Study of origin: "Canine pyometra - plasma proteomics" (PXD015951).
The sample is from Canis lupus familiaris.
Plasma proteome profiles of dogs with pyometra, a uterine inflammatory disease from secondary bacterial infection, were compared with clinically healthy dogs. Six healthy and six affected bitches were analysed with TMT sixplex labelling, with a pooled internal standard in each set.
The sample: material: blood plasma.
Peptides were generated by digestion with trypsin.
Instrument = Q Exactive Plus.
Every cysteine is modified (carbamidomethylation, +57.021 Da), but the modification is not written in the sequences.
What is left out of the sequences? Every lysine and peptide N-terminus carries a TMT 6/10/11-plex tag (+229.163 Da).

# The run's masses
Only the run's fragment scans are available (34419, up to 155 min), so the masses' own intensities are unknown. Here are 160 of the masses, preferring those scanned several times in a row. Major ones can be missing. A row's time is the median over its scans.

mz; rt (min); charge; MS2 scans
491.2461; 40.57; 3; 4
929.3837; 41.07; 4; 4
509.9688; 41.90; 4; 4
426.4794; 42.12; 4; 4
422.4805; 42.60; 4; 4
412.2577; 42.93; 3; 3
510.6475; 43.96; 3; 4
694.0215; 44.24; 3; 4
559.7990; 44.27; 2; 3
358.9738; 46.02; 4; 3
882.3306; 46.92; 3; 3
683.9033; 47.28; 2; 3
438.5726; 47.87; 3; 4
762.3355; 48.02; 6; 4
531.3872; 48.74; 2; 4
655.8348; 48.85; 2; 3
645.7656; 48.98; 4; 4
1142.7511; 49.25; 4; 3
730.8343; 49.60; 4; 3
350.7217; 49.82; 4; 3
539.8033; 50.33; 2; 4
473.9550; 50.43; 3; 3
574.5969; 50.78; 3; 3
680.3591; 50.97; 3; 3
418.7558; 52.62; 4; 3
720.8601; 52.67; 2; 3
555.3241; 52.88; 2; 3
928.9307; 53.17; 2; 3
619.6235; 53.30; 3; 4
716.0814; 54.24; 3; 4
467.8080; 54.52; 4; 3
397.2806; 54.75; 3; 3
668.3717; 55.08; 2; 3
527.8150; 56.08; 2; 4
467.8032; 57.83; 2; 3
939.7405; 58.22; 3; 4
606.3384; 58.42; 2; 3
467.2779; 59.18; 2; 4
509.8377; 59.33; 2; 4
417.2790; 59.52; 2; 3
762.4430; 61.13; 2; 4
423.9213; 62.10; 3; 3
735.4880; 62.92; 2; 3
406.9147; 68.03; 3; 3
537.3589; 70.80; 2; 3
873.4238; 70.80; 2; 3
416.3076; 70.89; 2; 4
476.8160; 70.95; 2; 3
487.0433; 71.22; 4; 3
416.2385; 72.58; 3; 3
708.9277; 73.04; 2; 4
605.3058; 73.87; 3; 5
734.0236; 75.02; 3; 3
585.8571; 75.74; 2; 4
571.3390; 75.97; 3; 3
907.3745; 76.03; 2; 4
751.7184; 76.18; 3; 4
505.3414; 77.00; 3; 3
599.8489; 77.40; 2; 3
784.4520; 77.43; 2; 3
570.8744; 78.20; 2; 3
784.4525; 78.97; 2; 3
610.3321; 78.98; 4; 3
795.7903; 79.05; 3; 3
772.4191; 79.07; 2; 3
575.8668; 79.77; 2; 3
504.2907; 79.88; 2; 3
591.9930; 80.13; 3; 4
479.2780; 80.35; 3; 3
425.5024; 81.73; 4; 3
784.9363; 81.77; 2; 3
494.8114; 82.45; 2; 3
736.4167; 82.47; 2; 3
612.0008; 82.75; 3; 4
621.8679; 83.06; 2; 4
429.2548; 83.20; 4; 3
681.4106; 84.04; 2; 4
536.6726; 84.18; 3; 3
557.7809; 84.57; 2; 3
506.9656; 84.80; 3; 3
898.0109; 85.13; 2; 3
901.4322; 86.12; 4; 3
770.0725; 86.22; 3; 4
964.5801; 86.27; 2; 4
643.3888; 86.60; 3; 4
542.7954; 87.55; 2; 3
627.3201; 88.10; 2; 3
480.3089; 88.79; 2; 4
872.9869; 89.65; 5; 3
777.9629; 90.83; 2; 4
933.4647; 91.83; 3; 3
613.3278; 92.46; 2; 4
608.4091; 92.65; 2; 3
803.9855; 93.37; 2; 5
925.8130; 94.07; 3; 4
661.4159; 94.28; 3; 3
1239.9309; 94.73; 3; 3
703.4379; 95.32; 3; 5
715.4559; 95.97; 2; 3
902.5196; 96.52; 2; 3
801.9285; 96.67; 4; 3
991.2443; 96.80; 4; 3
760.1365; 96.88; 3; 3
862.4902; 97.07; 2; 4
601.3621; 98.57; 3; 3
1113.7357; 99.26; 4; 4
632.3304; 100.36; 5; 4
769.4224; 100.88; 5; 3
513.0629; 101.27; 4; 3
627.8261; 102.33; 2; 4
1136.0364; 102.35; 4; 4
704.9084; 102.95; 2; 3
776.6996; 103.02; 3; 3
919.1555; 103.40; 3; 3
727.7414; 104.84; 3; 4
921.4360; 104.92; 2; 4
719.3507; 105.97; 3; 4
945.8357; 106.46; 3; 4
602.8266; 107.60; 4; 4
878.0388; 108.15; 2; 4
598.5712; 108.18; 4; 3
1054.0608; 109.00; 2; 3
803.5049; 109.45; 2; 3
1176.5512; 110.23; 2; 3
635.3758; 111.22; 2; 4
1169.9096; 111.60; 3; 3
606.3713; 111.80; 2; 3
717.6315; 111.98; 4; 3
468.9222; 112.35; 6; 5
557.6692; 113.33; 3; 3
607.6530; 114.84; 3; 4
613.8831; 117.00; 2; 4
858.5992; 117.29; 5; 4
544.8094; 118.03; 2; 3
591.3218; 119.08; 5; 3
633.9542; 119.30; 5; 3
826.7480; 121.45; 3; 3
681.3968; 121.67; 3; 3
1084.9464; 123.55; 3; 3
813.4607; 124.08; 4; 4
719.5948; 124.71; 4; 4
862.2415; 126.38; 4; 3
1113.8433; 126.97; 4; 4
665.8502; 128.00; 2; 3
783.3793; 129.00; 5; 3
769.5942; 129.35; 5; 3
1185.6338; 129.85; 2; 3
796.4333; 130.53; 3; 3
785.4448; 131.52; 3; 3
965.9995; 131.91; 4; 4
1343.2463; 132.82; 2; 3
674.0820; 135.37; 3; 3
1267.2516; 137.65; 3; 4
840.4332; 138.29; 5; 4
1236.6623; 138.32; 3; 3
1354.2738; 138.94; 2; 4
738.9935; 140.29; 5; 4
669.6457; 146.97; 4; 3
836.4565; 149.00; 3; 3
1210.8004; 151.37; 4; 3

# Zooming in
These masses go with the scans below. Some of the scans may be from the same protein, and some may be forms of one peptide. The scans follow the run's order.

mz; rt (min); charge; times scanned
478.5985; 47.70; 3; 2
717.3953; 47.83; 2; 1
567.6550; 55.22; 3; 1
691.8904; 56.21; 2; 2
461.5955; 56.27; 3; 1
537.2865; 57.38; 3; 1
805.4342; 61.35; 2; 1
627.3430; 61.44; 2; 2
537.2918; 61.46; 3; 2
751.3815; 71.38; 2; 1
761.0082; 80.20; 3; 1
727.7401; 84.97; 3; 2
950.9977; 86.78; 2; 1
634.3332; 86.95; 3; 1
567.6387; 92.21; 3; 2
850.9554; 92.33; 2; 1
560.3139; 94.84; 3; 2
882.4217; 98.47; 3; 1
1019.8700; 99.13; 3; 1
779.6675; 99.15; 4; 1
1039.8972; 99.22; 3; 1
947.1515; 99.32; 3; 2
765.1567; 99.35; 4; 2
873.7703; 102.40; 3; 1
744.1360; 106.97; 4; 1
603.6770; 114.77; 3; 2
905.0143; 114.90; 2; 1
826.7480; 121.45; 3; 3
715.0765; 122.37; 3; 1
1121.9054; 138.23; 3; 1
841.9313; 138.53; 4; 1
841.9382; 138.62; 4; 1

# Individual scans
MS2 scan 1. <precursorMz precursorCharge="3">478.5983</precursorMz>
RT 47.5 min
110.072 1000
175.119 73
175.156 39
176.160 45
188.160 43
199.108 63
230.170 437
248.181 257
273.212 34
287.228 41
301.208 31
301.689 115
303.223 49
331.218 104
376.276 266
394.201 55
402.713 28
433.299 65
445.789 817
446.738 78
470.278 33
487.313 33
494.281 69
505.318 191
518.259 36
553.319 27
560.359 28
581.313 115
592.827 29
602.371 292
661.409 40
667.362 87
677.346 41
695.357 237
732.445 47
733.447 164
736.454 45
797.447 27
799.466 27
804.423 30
Suggested sequence: TYSNHPEK 0.99
Ions assigned:
110.072 immonium H
230.170 whole tag
301.689 y3++
303.223 a1
331.218 b1
376.276 y1
494.281 b2
505.318 y2
553.319 a3
581.313 b3
602.371 y3
667.362 a4
677.346 b4-H2O
695.357 b4

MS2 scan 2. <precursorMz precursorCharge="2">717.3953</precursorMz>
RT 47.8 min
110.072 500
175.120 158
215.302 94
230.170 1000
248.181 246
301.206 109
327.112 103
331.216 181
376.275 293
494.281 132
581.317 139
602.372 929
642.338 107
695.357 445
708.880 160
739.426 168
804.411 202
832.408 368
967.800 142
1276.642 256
Same neutral mass as scan 1, in a different charge state and at about the same time. Shared peaks include that scan's b1, b2, b3, b4, y1 and y3.
Suggested sequence: TYSNHPEK 0.99
Ions assigned:
110.072 immonium H
230.170 whole tag
331.216 b1
376.275 y1
494.281 b2
581.317 b3
602.372 y3
695.357 b4
708.880 p-NH3++
739.426 y4
832.408 b5

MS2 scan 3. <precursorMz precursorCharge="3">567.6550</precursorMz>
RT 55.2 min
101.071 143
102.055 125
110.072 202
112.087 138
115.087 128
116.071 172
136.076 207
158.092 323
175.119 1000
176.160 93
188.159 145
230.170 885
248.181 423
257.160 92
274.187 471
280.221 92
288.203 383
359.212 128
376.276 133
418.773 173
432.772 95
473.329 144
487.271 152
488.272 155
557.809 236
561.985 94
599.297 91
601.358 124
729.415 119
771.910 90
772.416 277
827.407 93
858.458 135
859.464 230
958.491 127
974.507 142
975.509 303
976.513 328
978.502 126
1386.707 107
Suggested sequence: KNYYQGQSVR 0.90
Ions assigned:
101.071 immonium Q
112.087 immonium R-NH3
136.076 immonium Y
158.092 y1-NH3
175.119 y1
230.170 whole tag
257.160 y2-NH3
274.187 y2
432.772 b3++
561.985 p-NH3+++

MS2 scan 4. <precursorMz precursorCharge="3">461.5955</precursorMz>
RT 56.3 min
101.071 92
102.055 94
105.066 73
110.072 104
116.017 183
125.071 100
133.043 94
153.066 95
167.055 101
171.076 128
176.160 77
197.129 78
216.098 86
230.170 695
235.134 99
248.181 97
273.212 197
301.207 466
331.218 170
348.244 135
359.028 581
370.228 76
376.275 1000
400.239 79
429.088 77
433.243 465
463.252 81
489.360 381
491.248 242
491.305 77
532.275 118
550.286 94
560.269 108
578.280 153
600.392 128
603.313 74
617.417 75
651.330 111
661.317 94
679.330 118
Suggested sequence: TCSTSQIK 0.99
Ions assigned:
101.071 immonium Q
133.043 immonium C(cam)
230.170 whole tag
331.218 b1
376.275 y1
463.252 a2
489.360 y2
491.248 b2
550.286 a3
560.269 b3-H2O
578.280 b3
600.392 y3-NH3
617.417 y3
651.330 a4
661.317 b4-H2O
679.330 b4

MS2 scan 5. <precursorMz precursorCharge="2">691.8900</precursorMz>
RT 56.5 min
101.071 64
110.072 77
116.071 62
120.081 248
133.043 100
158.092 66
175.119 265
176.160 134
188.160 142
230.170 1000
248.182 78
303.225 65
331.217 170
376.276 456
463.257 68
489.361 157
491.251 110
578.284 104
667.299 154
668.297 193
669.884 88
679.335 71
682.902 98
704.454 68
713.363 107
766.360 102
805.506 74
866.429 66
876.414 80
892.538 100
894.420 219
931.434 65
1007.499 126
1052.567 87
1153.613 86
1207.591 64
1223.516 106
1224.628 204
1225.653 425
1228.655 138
The same neutral mass as scan 4, at another charge and at about the same time. Recurring here: scan 4's b1, b2, b3, b4, y1 and y2.
Suggested sequence: TCSTSQIK 0.99
Ions assigned:
101.071 immonium Q
133.043 immonium C(cam)
230.170 whole tag
303.225 a1
331.217 b1
376.276 y1
463.257 a2
489.361 y2
491.251 b2
578.284 b3
679.335 b4
704.454 y4
766.360 b5
805.506 y5
866.429 a6
876.414 b6-H2O
892.538 y6
894.420 b6
1007.499 b7
1052.567 y7

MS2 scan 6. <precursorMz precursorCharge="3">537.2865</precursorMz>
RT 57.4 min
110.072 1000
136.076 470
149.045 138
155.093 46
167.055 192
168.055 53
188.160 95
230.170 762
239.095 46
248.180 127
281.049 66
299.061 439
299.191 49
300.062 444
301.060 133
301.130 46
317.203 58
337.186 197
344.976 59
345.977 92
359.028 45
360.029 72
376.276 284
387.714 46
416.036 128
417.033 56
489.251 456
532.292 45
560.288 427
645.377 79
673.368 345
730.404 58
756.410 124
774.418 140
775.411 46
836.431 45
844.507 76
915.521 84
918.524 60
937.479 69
Suggested sequence: SGDAITYHCK 0.99
Ions assigned:
110.072 immonium H
136.076 immonium Y
230.170 whole tag
301.130 int YH
317.203 b1
337.186 y3++
376.276 y1
489.251 b3
532.292 a4
560.288 b4
645.377 a5
673.368 b5
756.410 b6-H2O
774.418 b6
836.431 y4
937.479 b7

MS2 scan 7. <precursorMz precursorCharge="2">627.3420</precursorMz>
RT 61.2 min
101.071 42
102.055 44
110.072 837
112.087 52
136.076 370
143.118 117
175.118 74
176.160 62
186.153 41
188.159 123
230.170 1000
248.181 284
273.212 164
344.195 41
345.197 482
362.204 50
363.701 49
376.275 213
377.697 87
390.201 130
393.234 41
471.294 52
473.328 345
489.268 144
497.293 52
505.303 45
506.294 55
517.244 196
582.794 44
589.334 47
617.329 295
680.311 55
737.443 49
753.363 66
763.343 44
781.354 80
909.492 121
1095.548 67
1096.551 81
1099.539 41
Suggested sequence: N[Deamidated]GDYTPK 0.99
Ions assigned:
136.076 immonium Y
230.170 whole tag
345.197 b1
376.275 y1
473.328 y2
517.244 b3
680.311 b4
737.443 y4
753.363 a5
763.343 b5-H2O
781.354 b5
909.492 y6

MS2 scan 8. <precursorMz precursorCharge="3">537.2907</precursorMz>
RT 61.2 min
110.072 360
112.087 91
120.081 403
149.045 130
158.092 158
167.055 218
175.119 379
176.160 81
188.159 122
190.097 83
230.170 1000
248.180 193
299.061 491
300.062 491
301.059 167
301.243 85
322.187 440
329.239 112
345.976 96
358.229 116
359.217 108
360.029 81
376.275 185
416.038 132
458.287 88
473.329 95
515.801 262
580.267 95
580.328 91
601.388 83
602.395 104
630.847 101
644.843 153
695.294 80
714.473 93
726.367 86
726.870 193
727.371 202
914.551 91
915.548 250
Suggested sequence: VNKDDEEFR 0.99
Ions assigned:
112.087 immonium R-NH3
120.081 immonium F
158.092 y1-NH3
175.119 y1
230.170 whole tag
301.243 a1
322.187 y2
329.239 b1
458.287 b4++
515.801 b5++
580.267 y4
580.328 b6++
644.843 b7++
695.294 y5

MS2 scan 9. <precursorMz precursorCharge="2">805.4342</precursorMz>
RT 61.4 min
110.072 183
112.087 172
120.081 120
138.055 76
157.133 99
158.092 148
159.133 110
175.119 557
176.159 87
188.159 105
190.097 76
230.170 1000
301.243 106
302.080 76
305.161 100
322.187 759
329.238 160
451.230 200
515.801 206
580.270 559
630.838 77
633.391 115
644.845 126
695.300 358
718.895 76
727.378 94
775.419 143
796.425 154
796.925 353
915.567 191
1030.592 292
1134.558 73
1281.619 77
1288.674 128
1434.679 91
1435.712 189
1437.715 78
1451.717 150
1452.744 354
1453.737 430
Same neutral mass as scan 8, in a different charge state and at about the same time. The peaks in common include that scan's b1, b5++, b7++, y1, y2, y4 and y5.
Suggested sequence: VNKDDEEFR 0.99
Ions assigned:
112.087 immonium R-NH3
120.081 immonium F
158.092 y1-NH3
175.119 y1
230.170 whole tag
301.243 a1
305.161 y2-NH3
322.187 y2
329.238 b1
451.230 y3
515.801 b5++
580.270 y4
644.845 b7++
695.300 y5
796.425 p-H2O++
796.925 p-NH3++
915.567 b4
1030.592 b5
1281.619 y8
1288.674 b7

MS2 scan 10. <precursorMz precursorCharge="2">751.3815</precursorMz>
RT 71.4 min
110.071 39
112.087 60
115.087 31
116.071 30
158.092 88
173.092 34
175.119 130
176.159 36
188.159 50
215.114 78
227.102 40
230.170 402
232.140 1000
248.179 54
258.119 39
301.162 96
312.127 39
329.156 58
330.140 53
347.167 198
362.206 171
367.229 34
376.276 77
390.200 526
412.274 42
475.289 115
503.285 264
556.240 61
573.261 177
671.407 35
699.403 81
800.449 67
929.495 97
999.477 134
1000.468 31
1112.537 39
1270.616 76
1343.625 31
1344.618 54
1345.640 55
Suggested sequence: CLPVTEPEN[Deamidated]GR 0.99
Ions assigned:
112.087 immonium R-NH3
158.092 y1-NH3
175.119 y1
215.114 y2-NH3
227.102 int EP
230.170 whole tag
232.140 y2
329.156 y3-H2O
330.140 y3-NH3
347.167 y3
362.206 a1
390.200 b1
475.289 a2
503.285 b2
556.240 y5-NH3
573.261 y5
671.407 a4
699.403 b4
800.449 b5
929.495 b6
999.477 y9
1270.616 b9

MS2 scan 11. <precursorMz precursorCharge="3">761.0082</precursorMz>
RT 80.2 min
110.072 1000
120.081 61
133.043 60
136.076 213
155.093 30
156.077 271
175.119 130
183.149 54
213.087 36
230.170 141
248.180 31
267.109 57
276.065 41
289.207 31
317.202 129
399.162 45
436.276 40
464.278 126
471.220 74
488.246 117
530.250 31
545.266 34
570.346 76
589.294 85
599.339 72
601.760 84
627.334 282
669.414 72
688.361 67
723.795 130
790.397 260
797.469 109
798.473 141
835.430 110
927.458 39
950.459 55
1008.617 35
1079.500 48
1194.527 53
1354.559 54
Suggested sequence: SFYYHCDEDFVTPSER 0.99
Ions assigned:
110.072 immonium H
120.081 immonium F
133.043 immonium C(cam)
136.076 immonium Y
175.119 y1
230.170 whole tag
276.065 int CD
289.207 a1
317.202 b1
436.276 a2
471.220 y4-NH3
488.246 y4
589.294 y5
599.339 a3
601.760 b7++
627.334 b3
688.361 y6
723.795 b9++
790.397 b4
835.430 y7
927.458 b5
950.459 y8
1079.500 y9
1194.527 y10
1354.559 y11

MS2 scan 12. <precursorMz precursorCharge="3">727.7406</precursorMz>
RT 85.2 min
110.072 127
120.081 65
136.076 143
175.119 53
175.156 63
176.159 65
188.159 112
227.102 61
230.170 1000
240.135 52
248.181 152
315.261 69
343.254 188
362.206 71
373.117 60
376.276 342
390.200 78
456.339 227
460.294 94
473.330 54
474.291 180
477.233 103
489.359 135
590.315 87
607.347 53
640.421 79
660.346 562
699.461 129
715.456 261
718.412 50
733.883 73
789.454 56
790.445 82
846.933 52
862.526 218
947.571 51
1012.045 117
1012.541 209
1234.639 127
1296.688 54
Suggested sequence: CSLKPCDFPEIK 0.99
Ions assigned:
120.081 immonium F
227.102 int PE
230.170 whole tag
362.206 a1
373.117 int PCD
376.276 y1
390.200 b1
474.291 b4++
477.233 b2
489.359 y2
590.315 b3
660.346 b7++
715.456 y4
733.883 b8++
846.933 b10++
862.526 y5
947.571 b4
1234.639 y8

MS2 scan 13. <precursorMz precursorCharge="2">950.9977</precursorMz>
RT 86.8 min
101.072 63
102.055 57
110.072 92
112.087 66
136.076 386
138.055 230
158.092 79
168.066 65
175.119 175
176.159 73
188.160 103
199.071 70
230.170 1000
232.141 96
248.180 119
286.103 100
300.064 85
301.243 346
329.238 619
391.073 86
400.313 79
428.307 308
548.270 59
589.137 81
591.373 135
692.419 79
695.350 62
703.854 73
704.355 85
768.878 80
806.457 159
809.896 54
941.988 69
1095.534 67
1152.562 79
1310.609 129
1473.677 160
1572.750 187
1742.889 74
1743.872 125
Suggested sequence: VVYTCNEGYQLIGR 0.99
Ions assigned:
101.072 immonium Q
102.055 immonium E
112.087 immonium R-NH3
136.076 immonium Y
158.092 y1-NH3
175.119 y1
230.170 whole tag
232.141 y2
301.243 a1
329.238 b1
400.313 a2
428.307 b2
591.373 b3
692.419 b4
806.457 y7
941.988 p-H2O++
1095.534 b7
1152.562 b8
1310.609 y11
1473.677 y12
1572.750 y13

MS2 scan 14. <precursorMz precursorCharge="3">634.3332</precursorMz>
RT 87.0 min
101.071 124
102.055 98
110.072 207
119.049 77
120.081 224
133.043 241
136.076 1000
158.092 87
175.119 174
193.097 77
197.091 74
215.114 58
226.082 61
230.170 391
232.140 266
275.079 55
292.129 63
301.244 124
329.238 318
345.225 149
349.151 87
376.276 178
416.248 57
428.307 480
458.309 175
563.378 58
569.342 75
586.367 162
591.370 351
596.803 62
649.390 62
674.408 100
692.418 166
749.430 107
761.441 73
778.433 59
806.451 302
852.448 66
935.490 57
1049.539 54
The same neutral mass as scan 13, at another charge and at about the same time. The peaks in common include that scan's b1, b2, b3, b4, y1, y2 and y7.
Suggested sequence: VVYTCNEGYQLIGR 0.99
Ions assigned:
101.071 immonium Q
102.055 immonium E
133.043 immonium C(cam)
136.076 immonium Y
158.092 y1-NH3
175.119 y1
215.114 y2-NH3
230.170 whole tag
232.140 y2
275.079 int CN
292.129 int YQ
301.244 a1
329.238 b1
345.225 y3
349.151 int GYQ
428.307 b2
458.309 y4
563.378 a3
569.342 y5-NH3
586.367 y5
591.370 b3
674.408 b4-H2O
692.418 b4
749.430 y6
806.451 y7
852.448 b5
935.490 y8
1049.539 y9

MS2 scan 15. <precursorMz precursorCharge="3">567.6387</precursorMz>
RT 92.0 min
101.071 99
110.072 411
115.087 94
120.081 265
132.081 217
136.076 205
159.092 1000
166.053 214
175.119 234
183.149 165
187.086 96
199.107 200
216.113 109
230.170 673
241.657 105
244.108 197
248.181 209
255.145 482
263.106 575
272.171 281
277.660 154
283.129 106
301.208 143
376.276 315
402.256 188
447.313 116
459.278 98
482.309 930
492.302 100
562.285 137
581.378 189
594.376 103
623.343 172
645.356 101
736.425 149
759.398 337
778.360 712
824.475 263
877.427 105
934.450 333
Suggested sequence: ATCTDVGWVPLPR 0.99
Ions assigned:
159.092 immonium W
175.119 y1
216.113 int GW-CO
230.170 whole tag
241.657 y4++
244.108 int GW
255.145 y2-NH3
272.171 y2
301.208 b1
402.256 b2
482.309 y4
562.285 b3
581.378 y5
778.360 b5
824.475 y7
877.427 b6
934.450 b7

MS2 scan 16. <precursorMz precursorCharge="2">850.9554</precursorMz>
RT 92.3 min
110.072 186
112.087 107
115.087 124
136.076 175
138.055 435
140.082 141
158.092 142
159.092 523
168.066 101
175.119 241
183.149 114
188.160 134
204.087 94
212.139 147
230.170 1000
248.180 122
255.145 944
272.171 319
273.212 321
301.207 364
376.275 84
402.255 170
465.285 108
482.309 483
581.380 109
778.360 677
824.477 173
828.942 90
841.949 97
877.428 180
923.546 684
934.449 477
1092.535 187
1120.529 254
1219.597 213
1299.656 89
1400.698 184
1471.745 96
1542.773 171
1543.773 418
The same neutral mass as scan 15, in a different charge state and at about the same time. Shared peaks include that scan's b5, b6, b7, y1, y2, y4, y5 and y7.
Suggested sequence: ATCTDVGWVPLPR 0.99
Ions assigned:
112.087 immonium R-NH3
158.092 y1-NH3
159.092 immonium W
175.119 y1
230.170 whole tag
255.145 y2-NH3
272.171 y2
273.212 a1
301.207 b1
402.255 b2
465.285 y4-NH3
482.309 y4
581.380 y5
778.360 b5
824.477 y7
841.949 p-H2O++
877.428 b6
923.546 y8
934.449 b7
1092.535 a8
1120.529 b8
1219.597 b9
1299.656 y11
1400.698 y12

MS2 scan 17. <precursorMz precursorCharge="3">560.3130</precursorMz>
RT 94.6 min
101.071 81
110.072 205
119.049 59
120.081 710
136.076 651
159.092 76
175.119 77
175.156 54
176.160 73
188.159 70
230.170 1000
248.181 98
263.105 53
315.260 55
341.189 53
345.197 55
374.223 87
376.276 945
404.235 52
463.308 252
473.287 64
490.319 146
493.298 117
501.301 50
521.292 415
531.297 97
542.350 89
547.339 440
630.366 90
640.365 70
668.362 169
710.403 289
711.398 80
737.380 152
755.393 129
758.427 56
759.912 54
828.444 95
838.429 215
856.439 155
Suggested sequence: SGFFSTIYGNK 0.99
Ions assigned:
120.081 immonium F
136.076 immonium Y
230.170 whole tag
374.223 b2
376.276 y1
473.287 y2-NH3
490.319 y2
493.298 a3
521.292 b3
547.339 y3
640.365 a4
668.362 b4
710.403 y4
737.380 b5-H2O
755.393 b5
828.444 a6
838.429 b6-H2O
856.439 b6

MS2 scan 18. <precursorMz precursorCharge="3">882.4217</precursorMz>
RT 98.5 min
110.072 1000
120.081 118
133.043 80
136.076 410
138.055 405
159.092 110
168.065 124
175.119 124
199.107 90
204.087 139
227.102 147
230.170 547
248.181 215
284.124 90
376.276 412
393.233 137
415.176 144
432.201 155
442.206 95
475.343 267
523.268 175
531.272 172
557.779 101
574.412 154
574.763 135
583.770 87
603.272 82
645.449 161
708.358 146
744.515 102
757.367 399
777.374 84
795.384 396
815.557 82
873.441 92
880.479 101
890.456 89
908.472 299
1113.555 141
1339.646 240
Suggested sequence: YWESIHCTPEGWIPEVPCR 0.99
Ions assigned:
110.072 immonium H
133.043 immonium C(cam)
136.076 immonium Y
159.092 immonium W
175.119 y1
199.107 int TP
227.102 int PE
230.170 whole tag
284.124 int PEG
393.233 b1
415.176 y3-NH3
432.201 y3
523.268 b6++
531.272 y4
708.358 b3
757.367 y6
777.374 b4-H2O
795.384 b4
880.479 a5
890.456 b5-H2O
908.472 b5
1113.555 y9
1339.646 y11

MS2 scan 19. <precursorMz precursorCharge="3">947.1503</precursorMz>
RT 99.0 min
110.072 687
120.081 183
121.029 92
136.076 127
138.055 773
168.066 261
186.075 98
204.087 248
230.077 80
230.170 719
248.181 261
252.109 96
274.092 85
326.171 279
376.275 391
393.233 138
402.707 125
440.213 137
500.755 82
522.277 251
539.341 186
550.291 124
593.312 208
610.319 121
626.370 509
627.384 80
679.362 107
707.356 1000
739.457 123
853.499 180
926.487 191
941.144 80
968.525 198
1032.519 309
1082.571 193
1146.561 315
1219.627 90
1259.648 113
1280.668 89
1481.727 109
Suggested sequence: YEANPLDNIVFDHNDNISYK 0.99
Ions assigned:
110.072 immonium H
120.081 immonium F
136.076 immonium Y
230.077 int DN
230.170 whole tag
252.109 int HN
326.171 int PLD
376.275 y1
393.233 b1
440.213 int NPLD
522.277 b2
539.341 y2
593.312 b3
610.319 y8++
626.370 y3
679.362 a4
707.356 b4
739.457 y4
853.499 y5
941.144 p-H2O+++
968.525 y6
1032.519 b7
1082.571 y7
1146.561 b8
1219.627 y8
1259.648 b9
1481.727 y10

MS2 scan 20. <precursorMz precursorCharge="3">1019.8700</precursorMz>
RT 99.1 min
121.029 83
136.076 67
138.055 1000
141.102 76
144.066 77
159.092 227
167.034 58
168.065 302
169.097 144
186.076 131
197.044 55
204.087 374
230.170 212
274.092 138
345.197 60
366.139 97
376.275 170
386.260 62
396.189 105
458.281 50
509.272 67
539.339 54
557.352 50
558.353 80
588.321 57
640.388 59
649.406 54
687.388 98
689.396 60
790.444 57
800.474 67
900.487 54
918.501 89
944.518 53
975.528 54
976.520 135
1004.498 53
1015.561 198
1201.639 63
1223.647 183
Suggested sequence: ETQVLSGAWLQQTYPEGTQATYK 0.90
Ions assigned:
136.076 immonium Y
159.092 immonium W
230.170 whole tag
376.275 y1
539.339 y2
588.321 b3
640.388 y3
687.388 b4
800.474 b5
944.518 b7
1015.561 b8
1201.639 b9
1223.647 y9

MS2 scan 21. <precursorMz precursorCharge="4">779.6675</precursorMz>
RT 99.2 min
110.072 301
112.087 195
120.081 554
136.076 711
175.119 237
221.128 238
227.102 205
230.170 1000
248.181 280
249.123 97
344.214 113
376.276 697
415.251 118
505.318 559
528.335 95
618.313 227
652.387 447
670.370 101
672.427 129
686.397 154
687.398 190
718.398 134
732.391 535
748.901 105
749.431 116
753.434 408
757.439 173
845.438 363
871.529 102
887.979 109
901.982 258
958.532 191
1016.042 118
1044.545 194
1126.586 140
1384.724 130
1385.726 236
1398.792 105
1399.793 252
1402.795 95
Suggested sequence: CVEISCQKPEIINGYLTFEK 0.90
Ions assigned:
120.081 immonium F
136.076 immonium Y
221.128 int TF-CO
227.102 int PE
230.170 whole tag
249.123 int TF
376.276 y1
505.318 y2
618.313 b3
652.387 y3
732.391 b8++
753.434 y4
845.438 b10++
901.982 b11++

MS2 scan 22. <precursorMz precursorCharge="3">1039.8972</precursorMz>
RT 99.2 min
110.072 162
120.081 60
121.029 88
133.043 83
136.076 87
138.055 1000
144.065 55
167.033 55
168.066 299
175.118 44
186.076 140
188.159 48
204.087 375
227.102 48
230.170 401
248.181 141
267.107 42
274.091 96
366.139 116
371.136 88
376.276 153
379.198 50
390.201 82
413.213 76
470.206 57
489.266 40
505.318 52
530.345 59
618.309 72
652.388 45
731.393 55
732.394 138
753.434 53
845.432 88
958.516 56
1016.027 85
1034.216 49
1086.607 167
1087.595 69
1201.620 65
Suggested sequence: CVEISCQKPEIIN[Deamidated]GYLTFEK as its M+1 isotope 0.90
Ions assigned:
120.081 immonium F
133.043 immonium C(cam)
136.076 immonium Y
230.170 whole tag
376.276 y1
390.201 b1
489.266 b2
505.318 y2
618.309 b3
652.388 y3
731.393 b4
732.394 b8++
753.434 y4
845.432 b10++
958.516 b12++
1016.027 b13++
1086.607 y7
1201.620 y8

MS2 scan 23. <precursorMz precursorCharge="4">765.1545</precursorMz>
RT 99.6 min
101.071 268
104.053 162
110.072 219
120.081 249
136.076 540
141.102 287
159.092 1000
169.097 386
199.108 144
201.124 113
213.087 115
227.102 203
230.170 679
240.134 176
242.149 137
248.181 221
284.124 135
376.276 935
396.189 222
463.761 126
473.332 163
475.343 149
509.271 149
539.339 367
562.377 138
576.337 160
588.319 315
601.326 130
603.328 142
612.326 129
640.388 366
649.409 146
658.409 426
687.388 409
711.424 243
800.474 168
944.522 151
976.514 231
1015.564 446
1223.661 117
Same neutral mass as scan 20, in a different charge state and at about the same time. Shared peaks include scan 20's b3, b4, b5, b7, b8, y1, y2 and y3.
Suggested sequence: ETQVLSGAWLQQTYPEGTQATYK 0.90
Ions assigned:
101.071 immonium Q
136.076 immonium Y
159.092 immonium W
199.108 int PE-CO
201.124 int LS
227.102 int PE
230.170 whole tag
242.149 int LQ
284.124 int PEG
376.276 y1
539.339 y2
588.319 b3
603.328 y9-H2O++
612.326 y9++
640.388 y3
687.388 b4
711.424 y4
800.474 b5
944.522 b7
1015.564 b8

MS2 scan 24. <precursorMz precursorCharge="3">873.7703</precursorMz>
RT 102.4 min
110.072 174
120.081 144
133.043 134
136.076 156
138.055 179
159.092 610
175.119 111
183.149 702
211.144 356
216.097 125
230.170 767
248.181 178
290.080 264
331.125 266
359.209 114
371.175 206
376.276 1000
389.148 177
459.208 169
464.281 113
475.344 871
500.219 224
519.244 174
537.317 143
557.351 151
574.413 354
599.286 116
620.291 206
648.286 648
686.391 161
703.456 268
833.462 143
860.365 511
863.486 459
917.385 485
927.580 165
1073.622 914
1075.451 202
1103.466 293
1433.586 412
Suggested sequence: ECEPDGWTNDIPICEVVK 0.99
Ions assigned:
133.043 immonium C(cam)
159.092 immonium W
183.149 int IP-CO
211.144 int IP
216.097 int TN
230.170 whole tag
290.080 int CE
331.125 int TND
359.209 b1
371.175 int PIC
376.276 y1
389.148 int CEV
475.344 y2
500.219 int PICE
519.244 b2
537.317 y7++
574.413 y3
599.286 int PICEV
620.291 a3
648.286 b3
703.456 y4
860.365 b5
863.486 y5
917.385 b6
1073.622 y7
1103.466 b7
1433.586 b10

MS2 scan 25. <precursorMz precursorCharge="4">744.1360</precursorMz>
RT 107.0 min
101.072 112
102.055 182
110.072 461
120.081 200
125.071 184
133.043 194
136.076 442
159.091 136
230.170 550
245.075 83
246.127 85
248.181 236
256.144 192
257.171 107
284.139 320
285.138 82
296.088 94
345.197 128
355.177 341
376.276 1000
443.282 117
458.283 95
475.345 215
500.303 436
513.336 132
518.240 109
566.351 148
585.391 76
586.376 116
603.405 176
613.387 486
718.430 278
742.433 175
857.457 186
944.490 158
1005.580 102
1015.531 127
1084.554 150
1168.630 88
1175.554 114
Suggested sequence: AAAGIEDSACIPWAYYSTVDQVK 0.99
Ions assigned:
101.072 immonium Q
102.055 immonium E
133.043 immonium C(cam)
136.076 immonium Y
159.091 immonium W
230.170 whole tag
245.075 int ED
256.144 int PW-CO
284.139 int PW
355.177 int PWA
376.276 y1
443.282 b3
475.345 y2
500.303 b4
518.240 int PWAY
585.391 y3-H2O
586.376 y3-NH3
603.405 y3
613.387 b5
718.430 y4
742.433 b6
857.457 b7
944.490 b8
1005.580 y7
1015.531 b9
1175.554 b10

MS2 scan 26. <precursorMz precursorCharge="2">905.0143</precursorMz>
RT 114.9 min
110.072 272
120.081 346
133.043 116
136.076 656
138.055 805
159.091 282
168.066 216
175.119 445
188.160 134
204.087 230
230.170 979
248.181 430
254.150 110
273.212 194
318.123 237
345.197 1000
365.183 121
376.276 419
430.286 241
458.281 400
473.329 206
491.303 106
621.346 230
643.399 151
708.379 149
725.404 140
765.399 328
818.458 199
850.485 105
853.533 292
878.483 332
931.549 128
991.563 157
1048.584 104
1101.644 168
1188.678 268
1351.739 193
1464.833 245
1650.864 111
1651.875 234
Suggested sequence: DLYSGLIGTLIVCR 0.99
Ions assigned:
133.043 immonium C(cam)
136.076 immonium Y
175.119 y1
230.170 whole tag
318.123 y2-NH3
345.197 b1
430.286 a2
458.281 b2
621.346 b3
708.379 b4
765.399 b5
818.458 y7
850.485 a6
878.483 b6
931.549 y8
991.563 b7
1048.584 b8
1101.644 y10
1188.678 y11
1351.739 y12
1464.833 y13

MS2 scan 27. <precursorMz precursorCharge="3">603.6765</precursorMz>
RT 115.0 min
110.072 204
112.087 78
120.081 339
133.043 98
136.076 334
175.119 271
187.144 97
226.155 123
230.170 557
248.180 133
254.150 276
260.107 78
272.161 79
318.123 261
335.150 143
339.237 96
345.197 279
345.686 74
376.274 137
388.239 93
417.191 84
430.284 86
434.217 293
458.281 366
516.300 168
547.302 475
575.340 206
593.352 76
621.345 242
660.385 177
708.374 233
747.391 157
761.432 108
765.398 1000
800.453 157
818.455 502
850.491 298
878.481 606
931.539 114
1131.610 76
Same neutral mass as scan 26, in a different charge state and at about the same time. Recurring here: scan 26's b2, b3, b4, b5, b6, y1, y7 and y8.
Suggested sequence: DLYSGLIGTLIVCR 0.99
Ions assigned:
112.087 immonium R-NH3
133.043 immonium C(cam)
136.076 immonium Y
175.119 y1
230.170 whole tag
254.150 int IGT-H2O
260.107 int VC
272.161 int IGT
318.123 y2-NH3
335.150 y2
345.197 b1
417.191 y3-NH3
430.284 a2
434.217 y3
458.281 b2
547.302 y4
593.352 a3
621.345 b3
660.385 y5
708.374 b4
747.391 b5-H2O
761.432 y6
765.398 b5
818.455 y7
850.491 a6
878.481 b6
931.539 y8

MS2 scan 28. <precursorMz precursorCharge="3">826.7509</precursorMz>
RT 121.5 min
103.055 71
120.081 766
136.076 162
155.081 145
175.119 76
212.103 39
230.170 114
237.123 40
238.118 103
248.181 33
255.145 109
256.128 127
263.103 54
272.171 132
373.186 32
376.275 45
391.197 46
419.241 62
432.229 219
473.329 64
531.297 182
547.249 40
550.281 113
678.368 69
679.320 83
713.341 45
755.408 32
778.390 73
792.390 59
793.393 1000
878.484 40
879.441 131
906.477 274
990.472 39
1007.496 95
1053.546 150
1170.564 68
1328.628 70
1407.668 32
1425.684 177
Suggested sequence: SDVFDIFPGTYQTVEMFPR 0.99
Ions assigned:
120.081 immonium F
136.076 immonium Y
155.081 int PG
175.119 y1
230.170 whole tag
238.118 int PGT-H2O
255.145 y2-NH3
256.128 int PGT
263.103 int FD
272.171 y2
419.241 y3
432.229 b2
531.297 b3
547.249 int PGTYQ
550.281 y4
678.368 b4
679.320 y5
713.341 y12++
778.390 y6
793.393 b5
878.484 a6
879.441 y7
906.477 b6
990.472 y8-NH3
1007.496 y8
1053.546 b7
1170.564 y9
1328.628 y11
1407.668 y12-H2O
1425.684 y12

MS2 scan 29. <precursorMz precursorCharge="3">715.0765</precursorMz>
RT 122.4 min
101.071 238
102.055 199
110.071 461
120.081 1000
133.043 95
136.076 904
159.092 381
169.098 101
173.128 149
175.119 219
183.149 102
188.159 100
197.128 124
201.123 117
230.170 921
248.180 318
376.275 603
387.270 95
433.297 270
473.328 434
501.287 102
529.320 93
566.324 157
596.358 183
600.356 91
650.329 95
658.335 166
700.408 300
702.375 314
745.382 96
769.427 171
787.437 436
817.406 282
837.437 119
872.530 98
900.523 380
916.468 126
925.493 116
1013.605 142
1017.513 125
Suggested sequence: ILEDSLLLTVDGEEVLR 0.99
Ions assigned:
102.055 immonium E
175.119 y1
230.170 whole tag
387.270 y3
700.408 b4
702.375 y6
769.427 b5-H2O
787.437 b5
817.406 y7
872.530 a6
900.523 b6
916.468 y8
1013.605 b7
1017.513 y9

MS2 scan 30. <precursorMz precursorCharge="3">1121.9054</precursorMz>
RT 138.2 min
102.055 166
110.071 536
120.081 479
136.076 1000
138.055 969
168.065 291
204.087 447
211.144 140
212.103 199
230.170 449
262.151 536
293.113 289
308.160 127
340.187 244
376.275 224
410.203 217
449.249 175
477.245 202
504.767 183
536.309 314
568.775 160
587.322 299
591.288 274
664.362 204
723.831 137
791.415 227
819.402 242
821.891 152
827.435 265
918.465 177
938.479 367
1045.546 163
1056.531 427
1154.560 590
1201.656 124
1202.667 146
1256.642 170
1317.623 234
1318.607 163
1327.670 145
Suggested sequence: IEN[Deamidated]GFFSEYELTYVLATVTQYQCK as its M+1 isotope 0.80
Ions assigned:
102.055 immonium E
120.081 immonium F
136.076 immonium Y
230.170 whole tag
293.113 int EY
376.275 y1
536.309 y2
587.322 b3
664.362 y3
791.415 b5
827.435 y4
938.479 b6
1056.531 y6
1154.560 b8
1256.642 y8
1317.623 b9
1327.670 y9

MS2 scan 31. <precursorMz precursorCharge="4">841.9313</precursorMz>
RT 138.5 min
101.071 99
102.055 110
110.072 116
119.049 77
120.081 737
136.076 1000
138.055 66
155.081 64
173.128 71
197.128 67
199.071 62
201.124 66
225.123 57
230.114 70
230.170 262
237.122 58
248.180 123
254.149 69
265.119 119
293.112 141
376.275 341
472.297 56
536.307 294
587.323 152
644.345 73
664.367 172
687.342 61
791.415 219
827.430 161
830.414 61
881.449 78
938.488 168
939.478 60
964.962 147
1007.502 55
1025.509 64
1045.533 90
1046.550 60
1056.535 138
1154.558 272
Suggested sequence: IEN[Deamidated]GFFSEYELTYVLATVTQYQCK as its M+2 isotope 0.90
Ions assigned:
101.071 immonium Q
102.055 immonium E
120.081 immonium F
136.076 immonium Y
173.128 int TV-CO
201.124 int TV
230.114 int TQ
230.170 whole tag
237.122 int TY-CO
265.119 int TY
293.112 int EY
376.275 y1
472.297 b2
536.307 y2
587.323 b3
644.345 b4
664.367 y3
791.415 b5
827.430 y4
938.488 b6
1007.502 b7-H2O
1025.509 b7
1056.535 y6
1154.558 b8

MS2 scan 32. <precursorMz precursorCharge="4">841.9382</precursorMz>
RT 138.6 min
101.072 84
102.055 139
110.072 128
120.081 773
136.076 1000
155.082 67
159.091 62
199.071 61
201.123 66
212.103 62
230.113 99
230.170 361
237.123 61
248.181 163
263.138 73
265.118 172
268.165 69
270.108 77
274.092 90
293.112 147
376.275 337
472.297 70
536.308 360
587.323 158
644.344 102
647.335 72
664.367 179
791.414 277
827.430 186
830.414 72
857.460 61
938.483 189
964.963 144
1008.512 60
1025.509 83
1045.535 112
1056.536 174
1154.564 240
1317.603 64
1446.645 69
Suggested sequence: IEN[Deamidated]GFFSEYELTYVLATVTQYQCK as its M+2 isotope 0.90
Ions assigned:
101.072 immonium Q
102.055 immonium E
120.081 immonium F
136.076 immonium Y
201.123 int TV
212.103 int TQ-H2O
230.113 int TQ
230.170 whole tag
237.123 int TY-CO
263.138 int YV
265.118 int TY
293.112 int EY
376.275 y1
472.297 b2
536.308 y2
587.323 b3
644.344 b4
647.335 y3-NH3
664.367 y3
791.414 b5
827.430 y4
938.483 b6
1025.509 b7
1056.536 y6
1154.564 b8
1317.603 b9
1446.645 b10

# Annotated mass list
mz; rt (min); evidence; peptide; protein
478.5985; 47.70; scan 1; TYSNHPEK; Ceruloplasmin (A0A8C0MN86)
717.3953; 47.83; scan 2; TYSNHPEK; Ceruloplasmin (A0A8C0MN86)
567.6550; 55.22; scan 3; KNYYQGQSVR; CFH
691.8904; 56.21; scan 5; TCSTSQIK; CFH
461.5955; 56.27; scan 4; TCSTSQIK; CFH
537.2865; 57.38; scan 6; SGDAITYHCK; CFH
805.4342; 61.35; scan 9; VNKDDEEFR; Ceruloplasmin (A0A8C0MN86)
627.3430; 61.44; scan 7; N[Deamidated]GDYTPK; CFH
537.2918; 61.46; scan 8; VNKDDEEFR; Ceruloplasmin (A0A8C0MN86)
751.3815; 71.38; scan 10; CLPVTEPEN[Deamidated]GR; CFH
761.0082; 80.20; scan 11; SFYYHCDEDFVTPSER; CFH
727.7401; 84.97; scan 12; CSLKPCDFPEIK; CFH
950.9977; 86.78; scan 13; VVYTCNEGYQLIGR; CFH
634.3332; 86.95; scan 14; VVYTCNEGYQLIGR; CFH
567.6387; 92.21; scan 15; ATCTDVGWVPLPR; CFH
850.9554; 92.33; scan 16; ATCTDVGWVPLPR; CFH
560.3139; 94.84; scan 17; SGFFSTIYGNK; CFH
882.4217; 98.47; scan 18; YWESIHCTPEGWIPEVPCR; CFH
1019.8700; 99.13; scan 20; ETQVLSGAWLQQTYPEGTQATYK; CFH
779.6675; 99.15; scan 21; CVEISCQKPEIINGYLTFEK; CFH
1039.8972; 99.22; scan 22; CVEISCQKPEIIN[Deamidated]GYLTFEK as its M+1 isotope; CFH
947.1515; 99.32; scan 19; YEANPLDNIVFDHNDNISYK; a variant or close relative of CFH
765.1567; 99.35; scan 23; ETQVLSGAWLQQTYPEGTQATYK; CFH
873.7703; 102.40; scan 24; ECEPDGWTNDIPICEVVK; CFH
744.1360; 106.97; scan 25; AAAGIEDSACIPWAYYSTVDQVK; Ceruloplasmin (A0A8C0MN86)
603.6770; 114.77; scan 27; DLYSGLIGTLIVCR; Ceruloplasmin (A0A8C0MN86)
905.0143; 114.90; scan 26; DLYSGLIGTLIVCR; Ceruloplasmin (A0A8C0MN86)
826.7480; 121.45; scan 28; SDVFDIFPGTYQTVEMFPR; Ceruloplasmin (A0A8C0MN86)
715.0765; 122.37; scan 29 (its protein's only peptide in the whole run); ILEDSLLLTVDGEEVLR; SHBG (rests on one peptide)
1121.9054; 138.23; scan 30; IEN[Deamidated]GFFSEYELTYVLATVTQYQCK as its M+1 isotope (uncertain); CFH, if the peptide is right
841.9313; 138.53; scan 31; IEN[Deamidated]GFFSEYELTYVLATVTQYQCK as its M+2 isotope; CFH
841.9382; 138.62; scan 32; IEN[Deamidated]GFFSEYELTYVLATVTQYQCK as its M+2 isotope; CFH

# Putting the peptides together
- Scans 1, 2, 8, 9, 25, 26, 27 and 28: 5 peptides of Ceruloplasmin (A0A8C0MN86). These scans cover residues 865-901, 937-953 and 1013-1031 of its 1065 residues.
- Scans 3, 4, 5, 6, 7, 10, 11, 12, 13, 14, 15, 16, 17, 18, 19, 20, 21, 22, 23, 24, 31 and 32: 16 peptides of Complement factor H (CFH, A0A8C0S2A6) or of its close relatives. Scan 30 may belong here too.